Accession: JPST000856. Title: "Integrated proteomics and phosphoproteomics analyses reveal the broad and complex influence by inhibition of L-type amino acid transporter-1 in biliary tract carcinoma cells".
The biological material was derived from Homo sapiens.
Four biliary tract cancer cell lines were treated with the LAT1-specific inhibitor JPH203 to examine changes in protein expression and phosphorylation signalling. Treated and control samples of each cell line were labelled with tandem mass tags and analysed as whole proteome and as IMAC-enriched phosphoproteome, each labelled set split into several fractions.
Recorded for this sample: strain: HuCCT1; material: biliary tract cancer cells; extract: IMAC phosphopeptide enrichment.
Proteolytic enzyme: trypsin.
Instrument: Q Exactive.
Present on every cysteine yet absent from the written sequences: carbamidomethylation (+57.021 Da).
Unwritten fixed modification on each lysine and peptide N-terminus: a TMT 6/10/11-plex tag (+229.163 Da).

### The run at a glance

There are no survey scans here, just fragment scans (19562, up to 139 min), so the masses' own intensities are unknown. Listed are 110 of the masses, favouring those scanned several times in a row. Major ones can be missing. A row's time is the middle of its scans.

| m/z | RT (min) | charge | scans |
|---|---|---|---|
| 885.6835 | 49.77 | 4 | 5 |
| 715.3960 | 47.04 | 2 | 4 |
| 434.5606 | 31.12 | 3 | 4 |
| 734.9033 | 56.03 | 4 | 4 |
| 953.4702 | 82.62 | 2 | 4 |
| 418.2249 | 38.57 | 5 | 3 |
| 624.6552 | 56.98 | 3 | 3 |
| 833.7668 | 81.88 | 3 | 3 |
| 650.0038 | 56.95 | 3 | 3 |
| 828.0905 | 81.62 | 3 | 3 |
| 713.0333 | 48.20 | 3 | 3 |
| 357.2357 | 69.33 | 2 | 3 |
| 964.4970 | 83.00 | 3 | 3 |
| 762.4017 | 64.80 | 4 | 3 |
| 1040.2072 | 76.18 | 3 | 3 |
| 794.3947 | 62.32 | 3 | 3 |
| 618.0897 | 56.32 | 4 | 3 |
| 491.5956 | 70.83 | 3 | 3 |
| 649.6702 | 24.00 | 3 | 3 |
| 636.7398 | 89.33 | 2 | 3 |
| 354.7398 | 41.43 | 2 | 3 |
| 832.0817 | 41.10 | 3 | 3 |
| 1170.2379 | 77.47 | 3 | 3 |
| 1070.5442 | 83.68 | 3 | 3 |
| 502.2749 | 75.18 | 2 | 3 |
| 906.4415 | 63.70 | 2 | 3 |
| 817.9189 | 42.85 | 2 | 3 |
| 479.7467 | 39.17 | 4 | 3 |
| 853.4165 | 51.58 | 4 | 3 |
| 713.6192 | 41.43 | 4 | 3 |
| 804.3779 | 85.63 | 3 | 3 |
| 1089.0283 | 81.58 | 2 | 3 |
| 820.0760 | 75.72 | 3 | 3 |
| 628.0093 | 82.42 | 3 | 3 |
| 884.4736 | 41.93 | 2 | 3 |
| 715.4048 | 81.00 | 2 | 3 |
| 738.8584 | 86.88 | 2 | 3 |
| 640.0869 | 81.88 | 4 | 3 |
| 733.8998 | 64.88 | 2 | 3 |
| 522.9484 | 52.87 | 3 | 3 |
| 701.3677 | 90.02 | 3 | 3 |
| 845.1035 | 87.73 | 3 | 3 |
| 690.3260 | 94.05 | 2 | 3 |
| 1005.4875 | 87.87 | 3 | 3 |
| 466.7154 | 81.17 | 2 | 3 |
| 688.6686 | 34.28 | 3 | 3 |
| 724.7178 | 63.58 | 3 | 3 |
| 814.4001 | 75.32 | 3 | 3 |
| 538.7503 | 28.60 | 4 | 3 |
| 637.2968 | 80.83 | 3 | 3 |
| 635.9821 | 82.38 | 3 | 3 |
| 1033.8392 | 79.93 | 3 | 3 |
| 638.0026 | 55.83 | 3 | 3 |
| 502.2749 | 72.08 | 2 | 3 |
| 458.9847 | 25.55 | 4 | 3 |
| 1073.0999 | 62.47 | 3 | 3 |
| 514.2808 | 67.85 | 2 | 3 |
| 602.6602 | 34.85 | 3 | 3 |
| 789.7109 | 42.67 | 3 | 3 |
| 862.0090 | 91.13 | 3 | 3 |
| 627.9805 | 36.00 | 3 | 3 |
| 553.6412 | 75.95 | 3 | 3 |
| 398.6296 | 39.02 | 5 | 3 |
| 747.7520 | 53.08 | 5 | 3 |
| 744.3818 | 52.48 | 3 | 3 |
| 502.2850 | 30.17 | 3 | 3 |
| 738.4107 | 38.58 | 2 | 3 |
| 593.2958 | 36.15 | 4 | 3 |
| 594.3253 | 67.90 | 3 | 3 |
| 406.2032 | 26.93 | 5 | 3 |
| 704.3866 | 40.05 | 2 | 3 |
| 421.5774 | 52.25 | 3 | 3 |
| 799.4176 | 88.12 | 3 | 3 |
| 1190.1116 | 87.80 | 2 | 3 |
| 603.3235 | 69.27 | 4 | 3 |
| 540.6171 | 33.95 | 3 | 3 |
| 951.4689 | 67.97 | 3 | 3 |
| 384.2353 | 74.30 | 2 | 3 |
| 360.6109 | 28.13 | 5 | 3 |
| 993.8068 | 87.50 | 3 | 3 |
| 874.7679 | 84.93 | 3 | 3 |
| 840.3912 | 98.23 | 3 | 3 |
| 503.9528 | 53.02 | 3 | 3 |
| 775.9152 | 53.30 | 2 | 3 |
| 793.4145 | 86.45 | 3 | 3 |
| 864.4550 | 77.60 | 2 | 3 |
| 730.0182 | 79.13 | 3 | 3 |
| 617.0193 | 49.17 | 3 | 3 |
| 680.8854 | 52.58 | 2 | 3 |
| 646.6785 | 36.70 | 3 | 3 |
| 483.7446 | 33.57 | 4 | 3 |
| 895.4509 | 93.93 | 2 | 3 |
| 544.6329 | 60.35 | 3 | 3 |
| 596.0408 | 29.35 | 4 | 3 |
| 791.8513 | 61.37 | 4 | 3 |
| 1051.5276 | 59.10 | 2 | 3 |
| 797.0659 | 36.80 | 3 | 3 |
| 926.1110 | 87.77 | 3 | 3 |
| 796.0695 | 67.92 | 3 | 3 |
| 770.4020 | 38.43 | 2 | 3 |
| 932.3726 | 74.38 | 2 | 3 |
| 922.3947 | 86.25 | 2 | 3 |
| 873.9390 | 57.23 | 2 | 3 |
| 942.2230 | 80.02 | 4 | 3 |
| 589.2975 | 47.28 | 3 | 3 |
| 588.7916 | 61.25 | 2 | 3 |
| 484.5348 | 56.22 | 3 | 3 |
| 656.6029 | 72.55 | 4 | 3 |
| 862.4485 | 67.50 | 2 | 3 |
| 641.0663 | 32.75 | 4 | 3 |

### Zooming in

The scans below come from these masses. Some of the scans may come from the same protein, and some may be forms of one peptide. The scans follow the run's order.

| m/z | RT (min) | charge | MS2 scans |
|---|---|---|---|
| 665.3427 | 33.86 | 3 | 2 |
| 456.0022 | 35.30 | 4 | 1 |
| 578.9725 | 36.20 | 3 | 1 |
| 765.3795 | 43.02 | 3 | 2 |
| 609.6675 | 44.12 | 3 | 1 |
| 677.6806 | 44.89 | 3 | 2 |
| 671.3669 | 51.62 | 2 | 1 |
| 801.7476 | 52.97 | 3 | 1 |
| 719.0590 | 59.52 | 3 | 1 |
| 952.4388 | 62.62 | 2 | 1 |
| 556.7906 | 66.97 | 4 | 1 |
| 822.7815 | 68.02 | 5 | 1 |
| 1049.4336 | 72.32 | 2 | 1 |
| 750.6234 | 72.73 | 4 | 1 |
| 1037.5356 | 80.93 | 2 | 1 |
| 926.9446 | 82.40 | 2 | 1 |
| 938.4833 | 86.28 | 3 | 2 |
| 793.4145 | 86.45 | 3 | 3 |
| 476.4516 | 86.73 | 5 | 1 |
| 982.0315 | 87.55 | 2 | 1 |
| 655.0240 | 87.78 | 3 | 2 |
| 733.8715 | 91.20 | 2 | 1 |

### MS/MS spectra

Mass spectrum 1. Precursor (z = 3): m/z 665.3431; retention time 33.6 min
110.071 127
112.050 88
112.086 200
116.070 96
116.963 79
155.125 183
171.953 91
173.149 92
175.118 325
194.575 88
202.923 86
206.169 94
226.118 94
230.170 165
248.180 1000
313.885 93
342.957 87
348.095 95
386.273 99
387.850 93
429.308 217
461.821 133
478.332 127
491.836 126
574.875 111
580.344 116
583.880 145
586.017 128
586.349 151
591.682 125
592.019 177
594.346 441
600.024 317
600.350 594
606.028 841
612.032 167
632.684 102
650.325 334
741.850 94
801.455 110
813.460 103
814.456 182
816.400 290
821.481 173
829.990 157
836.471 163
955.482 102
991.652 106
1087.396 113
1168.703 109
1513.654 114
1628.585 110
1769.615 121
Assignment: not identified

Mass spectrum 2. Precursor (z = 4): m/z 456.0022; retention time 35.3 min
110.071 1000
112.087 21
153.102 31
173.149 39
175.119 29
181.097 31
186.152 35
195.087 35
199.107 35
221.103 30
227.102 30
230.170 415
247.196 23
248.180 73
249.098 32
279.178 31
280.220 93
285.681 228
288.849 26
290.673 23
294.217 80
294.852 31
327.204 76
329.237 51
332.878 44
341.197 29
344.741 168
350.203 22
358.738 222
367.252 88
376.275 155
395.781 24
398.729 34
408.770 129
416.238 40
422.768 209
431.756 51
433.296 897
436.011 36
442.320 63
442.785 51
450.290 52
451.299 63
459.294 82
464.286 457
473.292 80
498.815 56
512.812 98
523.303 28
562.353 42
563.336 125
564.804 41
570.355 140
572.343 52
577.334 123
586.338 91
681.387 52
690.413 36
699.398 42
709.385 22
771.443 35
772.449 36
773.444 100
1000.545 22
Assignment: KEQT[Phospho]PEHGK
Probability correct: 0.99
Peak assignments: immonium H (110.071) | internal HG (195.087) | internal PE-CO (199.107) | internal PE (227.102) | whole tag (230.170) | y3++ (285.681) | b1++ (294.217) | y4-H2O++ (341.197) | y4++ (350.203) | b2++ (358.738) | y1 (376.275) | y5++ (398.729) | b3++ (422.768) | y2 (433.296) | b4-H3PO4++ (464.286) | b5-H3PO4++ (512.812) | y3 (570.355) | b6-H3PO4++ (577.334) | y4-H2O (681.387) | y4 (699.398)

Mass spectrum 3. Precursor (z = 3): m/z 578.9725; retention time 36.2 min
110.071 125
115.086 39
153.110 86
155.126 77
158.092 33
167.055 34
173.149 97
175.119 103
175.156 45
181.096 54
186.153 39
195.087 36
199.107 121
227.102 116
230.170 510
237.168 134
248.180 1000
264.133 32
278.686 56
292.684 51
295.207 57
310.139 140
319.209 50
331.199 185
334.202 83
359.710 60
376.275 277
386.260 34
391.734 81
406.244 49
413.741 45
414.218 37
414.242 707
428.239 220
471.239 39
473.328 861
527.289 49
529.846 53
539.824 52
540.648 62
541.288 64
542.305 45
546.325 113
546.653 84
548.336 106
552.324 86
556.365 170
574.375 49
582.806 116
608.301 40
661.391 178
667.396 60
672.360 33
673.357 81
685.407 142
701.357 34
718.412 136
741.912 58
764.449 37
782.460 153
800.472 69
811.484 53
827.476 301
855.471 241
Assignment: LY[Phospho]RLPET[Phospho]PK
Probability correct: 0.99
Peak assignments: whole tag (230.170) | y2++ (237.168) | y3-H3PO4++ (278.686) | y1 (376.275) | y5-H3PO4++ (391.734) | b4++ (428.239) | y2 (473.328) | b6++ (541.288) | y3-H3PO4 (556.365) | b7-H3PO4++ (582.806) | y4-H3PO4 (685.407) | y5-H3PO4 (782.460) | a4 (827.476) | b4 (855.471)

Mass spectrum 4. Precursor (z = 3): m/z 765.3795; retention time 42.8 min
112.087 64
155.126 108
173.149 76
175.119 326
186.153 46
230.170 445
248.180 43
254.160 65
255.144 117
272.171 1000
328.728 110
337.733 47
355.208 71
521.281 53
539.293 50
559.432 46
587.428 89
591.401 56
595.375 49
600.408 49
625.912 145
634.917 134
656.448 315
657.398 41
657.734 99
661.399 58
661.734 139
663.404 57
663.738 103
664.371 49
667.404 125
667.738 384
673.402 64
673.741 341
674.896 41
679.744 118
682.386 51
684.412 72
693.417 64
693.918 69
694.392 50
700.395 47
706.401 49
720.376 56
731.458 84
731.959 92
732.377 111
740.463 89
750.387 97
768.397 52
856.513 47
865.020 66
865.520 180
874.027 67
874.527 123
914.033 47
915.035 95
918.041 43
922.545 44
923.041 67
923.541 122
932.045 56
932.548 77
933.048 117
Assignment: KS[Phospho]PAKS[Phospho]PNPST[Phospho]PR
Probability correct: 0.90
Peak assignments: immonium R-NH3 (112.087) | y1 (175.119) | whole tag (230.170) | y2-H2O (254.160) | y2-NH3 (255.144) | y2 (272.171) | b2-H3PO4++ (328.728) | y3-H3PO4 (355.208) | y5-H3PO4 (539.293) | a1 (559.432) | b1 (587.428) | b5-H3PO4++ (591.401) | b2-H3PO4 (656.448) | b6-H3PO4++ (674.896) | y7-H3PO4 (750.387)

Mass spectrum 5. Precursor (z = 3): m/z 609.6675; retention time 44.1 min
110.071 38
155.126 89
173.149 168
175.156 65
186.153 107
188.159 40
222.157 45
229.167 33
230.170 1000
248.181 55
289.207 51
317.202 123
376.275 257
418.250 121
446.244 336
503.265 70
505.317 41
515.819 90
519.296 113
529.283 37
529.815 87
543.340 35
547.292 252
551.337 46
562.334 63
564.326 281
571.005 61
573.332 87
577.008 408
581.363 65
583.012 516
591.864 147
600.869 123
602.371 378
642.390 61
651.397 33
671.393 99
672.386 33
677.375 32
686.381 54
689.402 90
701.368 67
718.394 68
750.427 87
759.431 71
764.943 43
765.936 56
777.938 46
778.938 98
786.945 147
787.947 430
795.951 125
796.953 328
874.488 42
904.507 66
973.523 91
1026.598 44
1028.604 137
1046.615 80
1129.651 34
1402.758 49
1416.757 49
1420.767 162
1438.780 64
Assignment: SETPGKS[Phospho]PEK
Probability correct: 0.99
Peak assignments: whole tag (230.170) | a1 (289.207) | b1 (317.202) | y1 (376.275) | a2 (418.250) | b2 (446.244) | y2 (505.317) | a3 (519.296) | b3-H2O (529.283) | b6++ (529.815) | y6-H3PO4++ (543.340) | b3 (547.292) | b7-H3PO4++ (564.326) | parent-H3PO4+++ (577.008) | y7-H3PO4++ (591.864) | y3 (602.371) | y8-H3PO4++ (642.390) | y4-H3PO4 (671.393) | b9-H3PO4++ (677.375) | b5 (701.368)

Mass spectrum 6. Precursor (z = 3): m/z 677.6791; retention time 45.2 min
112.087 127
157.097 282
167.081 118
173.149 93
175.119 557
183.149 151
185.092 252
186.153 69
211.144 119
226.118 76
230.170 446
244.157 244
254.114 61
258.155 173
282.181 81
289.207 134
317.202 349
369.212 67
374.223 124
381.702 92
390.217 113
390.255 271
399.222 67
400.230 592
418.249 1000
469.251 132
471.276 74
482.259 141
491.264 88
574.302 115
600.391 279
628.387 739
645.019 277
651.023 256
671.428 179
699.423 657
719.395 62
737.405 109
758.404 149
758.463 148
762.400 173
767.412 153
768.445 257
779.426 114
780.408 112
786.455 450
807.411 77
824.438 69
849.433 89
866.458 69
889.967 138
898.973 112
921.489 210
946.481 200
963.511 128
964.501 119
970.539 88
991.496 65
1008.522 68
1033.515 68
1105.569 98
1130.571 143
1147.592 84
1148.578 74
Assignment: STPLASPSPSPGRS[Phospho]PQR
Probability correct: 0.75
Not ruled out: STPLASPSPS[Phospho]PGRSPQR [0.20]
The fragments leave the site open.
Peak assignments for the first candidate: immonium R-NH3 (112.087) | internal SP-CO (157.097) | internal SP-H2O (167.081) | y1 (175.119) | internal PL-CO (183.149) | internal SP (185.092) | internal PL (211.144) | internal PQ (226.118) | whole tag (230.170) | internal PLA (282.181) | a1 (289.207) | b1 (317.202) | internal PLAS (369.212) | y7-H3PO4++ (390.217) | a2 (390.255) | y3 (400.230) | b2 (418.249) | y4-H3PO4 (469.251) | y9-H3PO4++ (482.259) | y11-H3PO4++ (574.302) | a4 (600.391) | b4 (628.387) | parent-H3PO4+++ (645.019) | a5 (671.428) | b5 (699.423) | y15-H3PO4++ (758.404) | a6 (758.463) | b14-H3PO4++ (767.412) | b6-H2O (768.445) | y7-H3PO4 (779.426) | b6 (786.455) | y8-H3PO4 (866.458) | y9-H3PO4 (963.511) | b8 (970.539) | y11-H3PO4 (1147.592)

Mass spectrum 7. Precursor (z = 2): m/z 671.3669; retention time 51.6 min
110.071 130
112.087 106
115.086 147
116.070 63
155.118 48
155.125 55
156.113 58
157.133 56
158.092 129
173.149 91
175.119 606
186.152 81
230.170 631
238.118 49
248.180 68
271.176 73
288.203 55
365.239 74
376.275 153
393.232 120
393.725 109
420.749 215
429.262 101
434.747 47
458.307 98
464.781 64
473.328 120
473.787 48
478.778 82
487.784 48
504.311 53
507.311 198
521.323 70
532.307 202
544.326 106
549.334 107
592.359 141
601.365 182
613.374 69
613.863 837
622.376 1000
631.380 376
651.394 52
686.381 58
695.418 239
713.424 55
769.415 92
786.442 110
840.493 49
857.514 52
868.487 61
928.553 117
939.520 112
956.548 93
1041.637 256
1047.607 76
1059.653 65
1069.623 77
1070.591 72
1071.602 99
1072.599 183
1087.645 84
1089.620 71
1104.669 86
Assignment: YRPGT[Phospho]VALR
Probability correct: 0.99
Peak assignments: immonium R-NH3 (112.087) | y1-NH3 (158.092) | y1 (175.119) | whole tag (230.170) | y2-NH3 (271.176) | y2 (288.203) | a1 (365.239) | b1 (393.232) | b5-H3PO4++ (393.725) | y4 (458.307) | b7-H3PO4++ (478.778) | b2-NH3 (532.307) | b2 (549.334) | parent-H3PO4++ (622.376) | b4-NH3 (686.381) | y7-H3PO4 (695.418) | b5-H3PO4 (786.442) | b7-H3PO4 (956.548)

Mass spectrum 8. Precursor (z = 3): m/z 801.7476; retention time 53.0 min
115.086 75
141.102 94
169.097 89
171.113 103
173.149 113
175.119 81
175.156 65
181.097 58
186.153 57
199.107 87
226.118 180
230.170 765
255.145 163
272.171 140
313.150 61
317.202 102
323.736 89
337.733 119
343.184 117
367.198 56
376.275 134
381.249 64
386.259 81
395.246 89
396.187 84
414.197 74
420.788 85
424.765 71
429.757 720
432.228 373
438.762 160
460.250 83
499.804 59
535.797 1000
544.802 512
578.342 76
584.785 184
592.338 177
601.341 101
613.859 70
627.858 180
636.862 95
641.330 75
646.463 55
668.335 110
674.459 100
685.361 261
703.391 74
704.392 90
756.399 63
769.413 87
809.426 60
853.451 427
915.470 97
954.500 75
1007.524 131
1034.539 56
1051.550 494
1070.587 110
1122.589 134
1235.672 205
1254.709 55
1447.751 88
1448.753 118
Assignment: SDKS[Phospho]PDLAPTPAPQSTPR
Probability correct: 0.99
Peak assignments: internal AP-CO (141.102) | internal AP (169.097) | internal PT-CO (171.113) | y1 (175.119) | internal PT-H2O (181.097) | internal PT (199.107) | internal PQ (226.118) | whole tag (230.170) | y2-NH3 (255.145) | y2 (272.171) | internal PQS (313.150) | b1 (317.202) | y6++ (343.184) | internal APTP (367.198) | b3++ (395.246) | internal PQST (414.197) | b4-H3PO4++ (429.757) | b2 (432.228) | y4 (460.250) | b6-H3PO4++ (535.797) | b6++ (584.785) | b7-H3PO4++ (592.338) | b8-H3PO4++ (627.858) | b7++ (641.330) | y6-NH3 (668.335) | y6 (685.361) | y7 (756.399) | y8 (853.451) | y9 (954.500) | y10 (1051.550) | b6-H3PO4 (1070.587) | y11 (1122.589) | y12 (1235.672) | b8-H3PO4 (1254.709) | y14 (1447.751) | y14 M+1 (1448.753)

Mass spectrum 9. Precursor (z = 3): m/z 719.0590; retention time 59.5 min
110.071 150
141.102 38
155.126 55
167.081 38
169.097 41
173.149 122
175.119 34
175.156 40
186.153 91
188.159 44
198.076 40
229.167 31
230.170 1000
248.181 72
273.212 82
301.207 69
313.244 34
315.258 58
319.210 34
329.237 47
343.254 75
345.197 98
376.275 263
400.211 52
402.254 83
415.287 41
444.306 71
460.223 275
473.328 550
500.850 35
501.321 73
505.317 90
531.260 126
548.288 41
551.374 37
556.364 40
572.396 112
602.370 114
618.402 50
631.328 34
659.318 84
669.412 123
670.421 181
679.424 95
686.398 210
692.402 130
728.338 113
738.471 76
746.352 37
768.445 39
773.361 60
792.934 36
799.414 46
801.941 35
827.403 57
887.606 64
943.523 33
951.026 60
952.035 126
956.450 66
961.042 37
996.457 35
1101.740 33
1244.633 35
Assignment: DDAQS[Phospho]VETLGKPK
Probability correct: 0.98
Peak assignments: whole tag (230.170) | b1 (345.197) | y1 (376.275) | y4++ (444.306) | b2 (460.223) | y2 (473.328) | y5++ (500.850) | b3 (531.260) | y6++ (551.374) | a4 (631.328) | b4 (659.318) | parent-H3PO4+++ (686.398) | b5-H3PO4 (728.338) | b11-H3PO4++ (792.934) | b6-H3PO4 (827.403) | y4 (887.606) | b7-H3PO4 (956.450) | y6 (1101.740)

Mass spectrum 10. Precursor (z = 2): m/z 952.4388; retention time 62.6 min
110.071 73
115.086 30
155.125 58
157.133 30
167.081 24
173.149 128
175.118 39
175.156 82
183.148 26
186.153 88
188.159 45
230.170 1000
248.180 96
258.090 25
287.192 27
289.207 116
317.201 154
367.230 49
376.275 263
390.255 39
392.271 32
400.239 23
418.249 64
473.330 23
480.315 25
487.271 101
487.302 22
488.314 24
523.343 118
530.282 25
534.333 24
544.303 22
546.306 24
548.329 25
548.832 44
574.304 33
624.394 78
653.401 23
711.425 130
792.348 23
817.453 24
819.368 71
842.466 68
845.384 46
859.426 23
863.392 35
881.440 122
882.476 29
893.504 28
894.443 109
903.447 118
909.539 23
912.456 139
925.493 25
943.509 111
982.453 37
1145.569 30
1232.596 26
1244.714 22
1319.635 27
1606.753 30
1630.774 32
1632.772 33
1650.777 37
Assignment: STS[Phospho]SSSDTMSTFK
Probability correct: 0.95
Peak assignments: whole tag (230.170) | a1 (289.207) | b1 (317.201) | y1 (376.275) | a2 (390.255) | b2-H2O (400.239) | b2 (418.249) | b3-H3PO4 (487.271) | y2 (523.343) | b4-H3PO4 (574.304) | y3 (624.394) | y4 (711.425) | y5 (842.466) | b7-H3PO4 (863.392) | parent-H3PO4++ (903.447) | y6-H2O (925.493) | y6 (943.509) | y8 (1145.569) | y9 (1232.596) | y10 (1319.635)

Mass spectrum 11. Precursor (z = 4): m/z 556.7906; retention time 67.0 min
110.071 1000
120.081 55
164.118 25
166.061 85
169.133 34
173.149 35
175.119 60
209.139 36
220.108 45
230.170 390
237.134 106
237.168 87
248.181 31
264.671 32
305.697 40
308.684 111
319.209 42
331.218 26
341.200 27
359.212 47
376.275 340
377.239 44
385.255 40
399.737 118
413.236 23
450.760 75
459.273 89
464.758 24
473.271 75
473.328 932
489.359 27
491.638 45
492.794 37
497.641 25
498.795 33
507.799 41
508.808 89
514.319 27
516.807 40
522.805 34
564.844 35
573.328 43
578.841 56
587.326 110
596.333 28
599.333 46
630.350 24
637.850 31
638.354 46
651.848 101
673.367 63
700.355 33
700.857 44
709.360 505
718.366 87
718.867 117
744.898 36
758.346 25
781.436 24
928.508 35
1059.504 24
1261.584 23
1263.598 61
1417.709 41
Assignment: ETRIS[Phospho]FVEEDVHPK
Probability correct: 0.98
Peak assignments: immonium H (110.071) | immonium F (120.081) | internal VH-CO (209.139) | whole tag (230.170) | internal VH (237.134) | y2++ (237.168) | y3++ (305.697) | b3++ (308.684) | a1 (331.218) | b1 (359.212) | y1 (376.275) | b5-H3PO4++ (399.737) | b6-H3PO4++ (473.271) | y2 (473.328) | b7-H3PO4++ (522.805) | b8-H3PO4++ (587.326) | b3-NH3 (599.333) | b9-H3PO4++ (651.848) | b10-H3PO4++ (709.360) | b10++ (758.346) | b10-H3PO4 (1417.709)

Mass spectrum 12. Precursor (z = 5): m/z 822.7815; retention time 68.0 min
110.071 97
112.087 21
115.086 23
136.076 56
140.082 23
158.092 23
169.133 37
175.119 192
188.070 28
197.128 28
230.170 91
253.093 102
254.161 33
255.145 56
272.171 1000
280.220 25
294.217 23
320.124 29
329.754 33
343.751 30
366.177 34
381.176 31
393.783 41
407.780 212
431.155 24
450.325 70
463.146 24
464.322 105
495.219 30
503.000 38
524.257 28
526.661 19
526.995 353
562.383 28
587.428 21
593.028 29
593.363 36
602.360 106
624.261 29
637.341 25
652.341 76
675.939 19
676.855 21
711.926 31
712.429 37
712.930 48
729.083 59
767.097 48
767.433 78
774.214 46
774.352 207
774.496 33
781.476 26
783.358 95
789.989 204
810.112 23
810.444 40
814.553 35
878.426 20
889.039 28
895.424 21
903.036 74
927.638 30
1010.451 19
Assignment: KVQIPVSRPDPEPVS[Phospho]DNEEDSY[Phospho]DEEIHDPR
Probability correct: 0.35
Not ruled out: KVQIPVSRPDPEPVS[Phospho]DNEEDS[Phospho]YDEEIHDPR [0.30]; KVQIPVSRPDPEPVSDNEEDS[Phospho]Y[Phospho]DEEIHDPR [0.25]
The fragments leave the site open.
Peak assignments for the first candidate: immonium H (110.071) | immonium R-NH3 (112.087) | immonium Y (136.076) | y1-NH3 (158.092) | internal PV-CO (169.133) | y1 (175.119) | internal PV (197.128) | whole tag (230.170) | internal HD (253.093) | y2-H2O (254.161) | y2-NH3 (255.145) | y2 (272.171) | b1++ (294.217) | b2++ (343.751) | internal IHD (366.177) | b3++ (407.780) | b4++ (464.322) | internal EIHD (495.219) | y4 (524.257) | b10+++ (526.995) | b6++ (562.383) | b1 (587.428) | b12+++ (602.360) | y5 (637.341) | internal PVSRPD (652.341) | b10-NH3++ (781.476) | b10++ (789.989) | b3 (814.553) | y7 (895.424) | b12++ (903.036) | b4 (927.638) | y8 (1010.451)

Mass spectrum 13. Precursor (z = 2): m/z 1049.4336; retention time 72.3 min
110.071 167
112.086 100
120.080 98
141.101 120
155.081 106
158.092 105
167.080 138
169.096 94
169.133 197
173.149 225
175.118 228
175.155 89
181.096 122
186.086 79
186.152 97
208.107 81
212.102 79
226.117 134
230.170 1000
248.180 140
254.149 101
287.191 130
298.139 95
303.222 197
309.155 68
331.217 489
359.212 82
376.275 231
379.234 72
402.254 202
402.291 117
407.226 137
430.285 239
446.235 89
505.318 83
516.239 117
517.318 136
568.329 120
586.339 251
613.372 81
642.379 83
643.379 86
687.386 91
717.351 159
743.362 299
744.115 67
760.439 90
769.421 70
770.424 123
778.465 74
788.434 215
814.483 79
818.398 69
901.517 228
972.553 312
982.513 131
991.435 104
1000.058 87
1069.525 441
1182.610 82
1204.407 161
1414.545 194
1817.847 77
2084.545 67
Assignment: not identified

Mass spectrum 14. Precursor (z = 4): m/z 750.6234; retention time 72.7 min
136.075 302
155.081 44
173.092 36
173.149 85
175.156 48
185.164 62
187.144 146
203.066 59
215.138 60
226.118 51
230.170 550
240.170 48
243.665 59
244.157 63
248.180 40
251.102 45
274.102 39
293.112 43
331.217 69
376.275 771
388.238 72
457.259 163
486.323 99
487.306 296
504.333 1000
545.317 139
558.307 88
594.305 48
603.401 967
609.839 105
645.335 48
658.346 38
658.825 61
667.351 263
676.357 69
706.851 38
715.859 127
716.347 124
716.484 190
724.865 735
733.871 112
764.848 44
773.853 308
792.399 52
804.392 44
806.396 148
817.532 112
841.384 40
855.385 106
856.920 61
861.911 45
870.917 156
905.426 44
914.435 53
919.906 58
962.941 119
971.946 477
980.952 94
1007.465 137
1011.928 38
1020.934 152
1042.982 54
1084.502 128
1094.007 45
Assignment: TGS[Phospho]TSSKEDDYESDAATIVQK
Probability correct: 0.80
Not ruled out: TGST[Phospho]SSKEDDYESDAATIVQK [0.10]; TGSTS[Phospho]SKEDDYESDAATIVQK [0.05]
The fragments leave the site open.
Peak assignments for the first candidate: immonium Y (136.075) | internal AT-H2O (155.081) | internal AT (173.092) | internal TI-CO (187.144) | internal SD (203.066) | internal TI (215.138) | whole tag (230.170) | y2-NH3++ (244.157) | internal SDA (274.102) | internal YE (293.112) | b1 (331.217) | y1 (376.275) | b2 (388.238) | b3-H3PO4 (457.259) | y2-H2O (486.323) | y2-NH3 (487.306) | y2 (504.333) | b7-H3PO4++ (545.317) | b4-H3PO4 (558.307) | b7++ (594.305) | y3 (603.401) | b8-H3PO4++ (609.839) | b5-H3PO4 (645.335) | b8++ (658.825) | b9-H3PO4++ (667.351) | y4 (716.484) | b10-H3PO4++ (724.865) | b10-H2O++ (764.848) | b10++ (773.853) | b11-H3PO4++ (806.396) | y5 (817.532) | b11++ (855.385) | b12-H3PO4++ (870.917) | b13-H3PO4++ (914.435) | b12++ (919.906) | b14-H3PO4++ (971.946) | b15-H3PO4++ (1007.465) | b14-H2O++ (1011.928) | b14++ (1020.934) | b16-H3PO4++ (1042.982)

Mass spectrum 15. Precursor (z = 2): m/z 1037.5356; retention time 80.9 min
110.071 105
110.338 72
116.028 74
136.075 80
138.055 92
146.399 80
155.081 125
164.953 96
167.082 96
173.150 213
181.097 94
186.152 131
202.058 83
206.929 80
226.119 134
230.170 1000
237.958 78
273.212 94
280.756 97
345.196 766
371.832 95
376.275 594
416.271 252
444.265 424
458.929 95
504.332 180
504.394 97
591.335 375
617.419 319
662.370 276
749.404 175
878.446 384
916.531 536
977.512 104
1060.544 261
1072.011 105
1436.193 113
Assignment: DVFASEVT[Phospho]PSDLQK
Probability correct: 0.90
Peak assignments: whole tag (230.170) | b1 (345.196) | y1 (376.275) | a2 (416.271) | b2 (444.265) | y2 (504.332) | b3 (591.335) | y3 (617.419) | b4 (662.370) | b5 (749.404) | b6 (878.446) | y6 (916.531) | b7 (977.512) | b8-H3PO4 (1060.544)

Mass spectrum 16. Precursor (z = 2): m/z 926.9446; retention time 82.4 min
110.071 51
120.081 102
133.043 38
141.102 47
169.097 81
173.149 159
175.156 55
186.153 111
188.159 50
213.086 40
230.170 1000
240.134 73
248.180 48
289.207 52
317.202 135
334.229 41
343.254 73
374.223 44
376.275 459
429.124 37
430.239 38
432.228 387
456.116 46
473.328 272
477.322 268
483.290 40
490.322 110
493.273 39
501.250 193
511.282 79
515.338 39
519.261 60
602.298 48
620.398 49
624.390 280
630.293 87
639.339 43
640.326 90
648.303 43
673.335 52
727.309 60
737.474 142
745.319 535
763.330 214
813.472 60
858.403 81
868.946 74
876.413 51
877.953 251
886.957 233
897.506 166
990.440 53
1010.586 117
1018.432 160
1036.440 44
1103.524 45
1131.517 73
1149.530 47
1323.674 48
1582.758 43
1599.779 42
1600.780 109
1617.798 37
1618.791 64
Assignment: SDS[Phospho]EDICLFTK
Probability correct: 0.99
Peak assignments: immonium F (120.081) | immonium C(cam) (133.043) | whole tag (230.170) | a1 (289.207) | b1 (317.202) | y1 (376.275) | b2 (432.228) | y2 (477.322) | b3-H3PO4 (501.250) | y3 (624.390) | b4-H3PO4 (630.293) | y4 (737.474) | b5-H3PO4 (745.319) | b6-H3PO4 (858.403) | parent-H3PO4++ (877.953) | y5 (897.506) | y6 (1010.586) | b7-H3PO4 (1018.432) | b8-H3PO4 (1131.517) | y9-H3PO4 (1323.674)

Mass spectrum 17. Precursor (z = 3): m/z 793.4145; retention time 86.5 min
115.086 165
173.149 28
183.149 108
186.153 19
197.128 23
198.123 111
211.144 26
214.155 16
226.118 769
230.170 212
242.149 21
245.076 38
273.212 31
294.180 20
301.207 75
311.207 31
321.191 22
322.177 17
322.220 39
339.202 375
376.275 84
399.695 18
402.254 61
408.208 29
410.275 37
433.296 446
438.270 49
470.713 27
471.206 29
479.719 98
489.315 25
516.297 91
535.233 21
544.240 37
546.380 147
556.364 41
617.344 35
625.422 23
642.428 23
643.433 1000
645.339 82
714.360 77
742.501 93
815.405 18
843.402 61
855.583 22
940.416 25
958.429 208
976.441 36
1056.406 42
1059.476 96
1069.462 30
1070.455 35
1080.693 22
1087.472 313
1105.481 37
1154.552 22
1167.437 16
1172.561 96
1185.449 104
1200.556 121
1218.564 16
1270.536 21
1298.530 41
Assignment: ATNES[Phospho]EDEIPQLVPIGK
Probability correct: 0.99
Peak assignments: internal IP-CO (183.149) | internal VP (197.128) | internal PQ-CO (198.123) | internal IP (211.144) | internal QL-CO (214.155) | internal PQ (226.118) | whole tag (230.170) | internal QL (242.149) | internal ED (245.076) | a1 (273.212) | b1 (301.207) | y4++ (322.220) | internal IPQ (339.202) | y1 (376.275) | b2 (402.254) | y2 (433.296) | internal PQLV (438.270) | b3 (516.297) | y3 (546.380) | a4 (617.344) | y4-H2O (625.422) | y4 (643.433) | b4 (645.339) | b5-H3PO4 (714.360) | y5 (742.501) | b6-H3PO4 (843.402) | y6 (855.583) | b7-H3PO4 (958.429) | b7 (1056.406) | y8 (1080.693) | b8-H3PO4 (1087.472) | b8-H2O (1167.437) | b8 (1185.449) | b9-H3PO4 (1200.556) | a9 (1270.536) | b9 (1298.530)

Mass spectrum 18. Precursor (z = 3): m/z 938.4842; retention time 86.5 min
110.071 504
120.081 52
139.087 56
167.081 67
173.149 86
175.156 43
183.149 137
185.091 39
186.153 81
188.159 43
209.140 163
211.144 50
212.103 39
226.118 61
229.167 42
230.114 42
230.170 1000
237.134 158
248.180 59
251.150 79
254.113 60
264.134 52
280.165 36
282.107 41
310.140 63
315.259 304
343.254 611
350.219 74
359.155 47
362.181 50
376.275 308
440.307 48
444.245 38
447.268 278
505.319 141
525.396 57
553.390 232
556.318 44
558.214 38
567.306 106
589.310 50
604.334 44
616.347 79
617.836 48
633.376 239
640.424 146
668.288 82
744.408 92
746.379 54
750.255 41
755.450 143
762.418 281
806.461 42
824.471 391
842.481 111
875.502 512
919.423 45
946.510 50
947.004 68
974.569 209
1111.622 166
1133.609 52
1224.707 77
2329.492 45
Assignment: LPISDS[Phospho]PPDTQEIHVIEQEK
Probability correct: 0.98
Peak assignments: immonium H (110.071) | internal PI-CO (183.149) | internal HV-CO (209.140) | internal PI (211.144) | internal TQ-H2O (212.103) | internal TQ (230.114) | whole tag (230.170) | internal HV (237.134) | internal IH (251.150) | internal PPD (310.140) | a1 (315.259) | b1 (343.254) | internal IHV (350.219) | internal TQE (359.155) | y1 (376.275) | b2 (440.307) | y2 (505.319) | a3 (525.396) | b3 (553.390) | y7++ (556.318) | y3-NH3 (616.347) | y3 (633.376) | b4 (640.424) | internal PPDTQE (668.288) | y4-H2O (744.408) | b5 (755.450) | y4 (762.418) | b6-H3PO4 (824.471) | y5 (875.502) | y6 (974.569) | y7 (1111.622) | b9-H3PO4 (1133.609) | y8 (1224.707)

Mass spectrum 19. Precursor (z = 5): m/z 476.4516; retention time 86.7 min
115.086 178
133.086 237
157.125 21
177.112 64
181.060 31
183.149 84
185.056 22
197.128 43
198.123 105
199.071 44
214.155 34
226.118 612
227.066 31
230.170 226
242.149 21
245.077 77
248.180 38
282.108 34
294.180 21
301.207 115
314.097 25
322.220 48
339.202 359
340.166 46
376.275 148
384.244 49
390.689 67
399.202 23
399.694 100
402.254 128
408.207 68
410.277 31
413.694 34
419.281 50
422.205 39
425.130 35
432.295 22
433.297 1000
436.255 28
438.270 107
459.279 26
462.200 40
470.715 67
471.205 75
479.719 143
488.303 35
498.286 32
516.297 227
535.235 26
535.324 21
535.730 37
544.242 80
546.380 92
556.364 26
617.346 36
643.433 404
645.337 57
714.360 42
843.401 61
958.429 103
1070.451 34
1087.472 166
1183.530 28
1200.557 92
The same neutral mass as scan 17, at another charge and at about the same time. Recurring here: scan 17's b2, b3, b4, y1, y2, y3, y4 and y4++.
Assignment: ATNES[Phospho]EDEIPQLVPIGK
Probability correct: 0.99
Peak assignments: internal VP (197.128) | internal PQ-CO (198.123) | internal QL-CO (214.155) | internal PQ (226.118) | internal ED-H2O (227.066) | whole tag (230.170) | internal QL (242.149) | internal ED (245.077) | b1 (301.207) | y4++ (322.220) | internal IPQ (339.202) | y1 (376.275) | b2-H2O (384.244) | b2 (402.254) | y2 (433.297) | internal PQLV (438.270) | a3 (488.303) | b3-H2O (498.286) | b3 (516.297) | internal PQLVP (535.324) | y3 (546.380) | a4 (617.346) | y4 (643.433) | b4 (645.337) | b5-H3PO4 (714.360) | b6-H3PO4 (843.401) | b7-H3PO4 (958.429) | b8-H3PO4 (1087.472) | b9-H3PO4 (1200.557)

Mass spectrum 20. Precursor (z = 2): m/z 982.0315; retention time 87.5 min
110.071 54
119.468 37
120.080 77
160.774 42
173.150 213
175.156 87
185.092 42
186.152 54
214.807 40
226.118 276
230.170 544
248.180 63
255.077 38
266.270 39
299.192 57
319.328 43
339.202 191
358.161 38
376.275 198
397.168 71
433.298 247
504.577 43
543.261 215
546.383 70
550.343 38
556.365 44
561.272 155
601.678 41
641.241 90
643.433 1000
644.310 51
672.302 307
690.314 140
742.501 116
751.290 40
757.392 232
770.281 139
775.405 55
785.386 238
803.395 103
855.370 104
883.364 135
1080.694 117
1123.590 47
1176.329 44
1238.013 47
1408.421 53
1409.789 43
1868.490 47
Compared with scan 19, this peptide measures about 415.17 Da lighter. The peaks in common include that scan's y1, y2, y3 and y4.
Assignment: S[Phospho]EDEIPQLVPIGK
Probability correct: 0.99
Peak assignments: internal PQ (226.118) | whole tag (230.170) | internal IPQ (339.202) | internal DEI (358.161) | y1 (376.275) | b1 (397.168) | y2 (433.298) | b3-H3PO4 (543.261) | y3 (546.383) | b3 (641.241) | y4 (643.433) | b4-H3PO4 (672.302) | y5 (742.501) | b4 (770.281) | b5-H3PO4 (785.386) | a5 (855.370) | b5 (883.364) | y8 (1080.694) | b8-H3PO4 (1123.590)

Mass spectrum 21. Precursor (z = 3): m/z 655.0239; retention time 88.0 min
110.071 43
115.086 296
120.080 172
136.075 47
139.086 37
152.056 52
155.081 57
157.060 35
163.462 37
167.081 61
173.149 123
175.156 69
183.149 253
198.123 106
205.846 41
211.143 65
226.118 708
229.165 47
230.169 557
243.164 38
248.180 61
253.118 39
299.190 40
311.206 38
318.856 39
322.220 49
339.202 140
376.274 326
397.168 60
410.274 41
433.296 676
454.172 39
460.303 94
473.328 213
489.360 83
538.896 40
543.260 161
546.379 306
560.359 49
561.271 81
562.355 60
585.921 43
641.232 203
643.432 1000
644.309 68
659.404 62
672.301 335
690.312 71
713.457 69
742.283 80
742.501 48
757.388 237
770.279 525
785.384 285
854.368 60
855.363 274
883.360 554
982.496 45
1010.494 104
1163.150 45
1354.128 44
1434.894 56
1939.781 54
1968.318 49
The same neutral mass as scan 20, at another charge and at about the same time. Recurring here: scan 20's b3, b4, b5, y1, y2, y3, y4 and y5.
Assignment: S[Phospho]EDEIPQLVPIGK
Probability correct: 0.99
Peak assignments: internal IP-CO (183.149) | internal PQ-CO (198.123) | internal IP (211.143) | internal PQ (226.118) | whole tag (230.169) | y4++ (322.220) | internal IPQ (339.202) | y1 (376.274) | b1 (397.168) | y2 (433.296) | b3-H3PO4 (543.260) | y3 (546.379) | b3 (641.232) | y4 (643.432) | b4-H3PO4 (672.301) | a4 (742.283) | y5 (742.501) | b4 (770.279) | b5-H3PO4 (785.384) | a5 (855.363) | b5 (883.360) | b7-H3PO4 (1010.494)

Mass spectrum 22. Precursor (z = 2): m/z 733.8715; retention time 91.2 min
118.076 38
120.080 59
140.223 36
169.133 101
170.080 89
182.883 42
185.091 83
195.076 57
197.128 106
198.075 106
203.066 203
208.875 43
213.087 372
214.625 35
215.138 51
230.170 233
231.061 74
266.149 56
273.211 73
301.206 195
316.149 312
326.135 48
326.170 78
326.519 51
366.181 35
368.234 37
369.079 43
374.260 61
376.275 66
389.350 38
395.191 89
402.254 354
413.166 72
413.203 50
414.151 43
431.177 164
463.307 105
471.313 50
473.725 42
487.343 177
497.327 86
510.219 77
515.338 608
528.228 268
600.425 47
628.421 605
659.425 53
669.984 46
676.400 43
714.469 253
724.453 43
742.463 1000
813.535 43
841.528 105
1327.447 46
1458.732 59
Assignment: ATLLNVPDLS[Phospho]D
Probability correct: 0.99
Peak assignments: internal VP-CO (169.133) | internal PD-CO (185.091) | internal VP (197.128) | y2-H3PO4 (203.066) | internal PD (213.087) | internal TL (215.138) | whole tag (230.170) | a1 (273.211) | b1 (301.206) | y3-H3PO4 (316.149) | internal PDL (326.170) | a2 (374.260) | b2 (402.254) | y4-H3PO4 (431.177) | a3 (487.343) | b3-H2O (497.327) | b3 (515.338) | y5-H3PO4 (528.228) | a4 (600.425) | b4 (628.421) | a5 (714.469) | b5-H2O (724.453) | b5 (742.463) | a6 (813.535) | b6 (841.528)

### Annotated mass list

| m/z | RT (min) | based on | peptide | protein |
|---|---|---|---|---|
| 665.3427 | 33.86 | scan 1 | not assigned | - |
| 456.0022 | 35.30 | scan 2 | KEQT[Phospho]PEHGK | RSL1D1 |
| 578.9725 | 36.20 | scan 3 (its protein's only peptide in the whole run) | LY[Phospho]RLPET[Phospho]PK | NMT1 (rests on one peptide) |
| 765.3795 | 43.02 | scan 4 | KS[Phospho]PAKS[Phospho]PNPST[Phospho]PR | RSL1D1 |
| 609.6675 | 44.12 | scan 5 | SETPGKS[Phospho]PEK | RSL1D1 |
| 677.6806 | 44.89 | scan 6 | STPLASPSPSPGRS[Phospho]PQR (site uncertain) | AHCTF1 |
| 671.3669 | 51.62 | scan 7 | YRPGT[Phospho]VALR | H3-3A (or a close relative) |
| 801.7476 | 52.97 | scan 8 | SDKS[Phospho]PDLAPTPAPQSTPR | EIF2A |
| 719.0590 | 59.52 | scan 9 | DDAQS[Phospho]VETLGKPK | AHCTF1 |
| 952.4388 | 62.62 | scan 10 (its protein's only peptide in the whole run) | STS[Phospho]SSSDTMSTFK | SRGAP1 (rests on one peptide) |
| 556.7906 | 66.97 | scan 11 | ETRIS[Phospho]FVEEDVHPK | AHCTF1 |
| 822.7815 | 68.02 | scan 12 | KVQIPVSRPDPEPVS[Phospho]DNEEDSY[Phospho]DEEIHDPR (site uncertain) | TJP1 |
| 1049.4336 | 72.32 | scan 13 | not assigned | - |
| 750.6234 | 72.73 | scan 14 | TGS[Phospho]TSSKEDDYESDAATIVQK (site uncertain) | UBR4 |
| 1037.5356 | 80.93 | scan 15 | DVFASEVT[Phospho]PSDLQK | AHCTF1 |
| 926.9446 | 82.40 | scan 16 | SDS[Phospho]EDICLFTK | RSL1D1 |
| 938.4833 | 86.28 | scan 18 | LPISDS[Phospho]PPDTQEIHVIEQEK | AHCTF1 |
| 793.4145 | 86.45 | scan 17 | ATNES[Phospho]EDEIPQLVPIGK | RSL1D1 |
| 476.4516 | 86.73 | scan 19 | ATNES[Phospho]EDEIPQLVPIGK | RSL1D1 |
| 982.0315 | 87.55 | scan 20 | S[Phospho]EDEIPQLVPIGK | RSL1D1 |
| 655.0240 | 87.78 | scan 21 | S[Phospho]EDEIPQLVPIGK | RSL1D1 |
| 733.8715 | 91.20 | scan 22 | ATLLNVPDLS[Phospho]D | TJP1 |

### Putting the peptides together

- Scans 2, 4, 5, 16, 17, 19, 20 and 21: 6 peptides of Ribosomal L1 domain-containing protein 1 (RSL1D1, O76021). These scans cover residues 90-100, 337-345, 357-373, 391-403 and 421-430 of its 490 residues.
- Scans 6, 9, 11, 15 and 18: 5 peptides of Protein ELYS (AHCTF1, Q8WYP5). These scans cover residues 1209-1225, 1228-1241, 1362-1375, 1508-1527 and 2177-2189 of its 2266 residues.
- Scans 12 and 22: 2 peptides of Tight junction protein 1 (TJP1, Q07157). These scans cover residues 111-140 and 266-276 of its 1748 residues.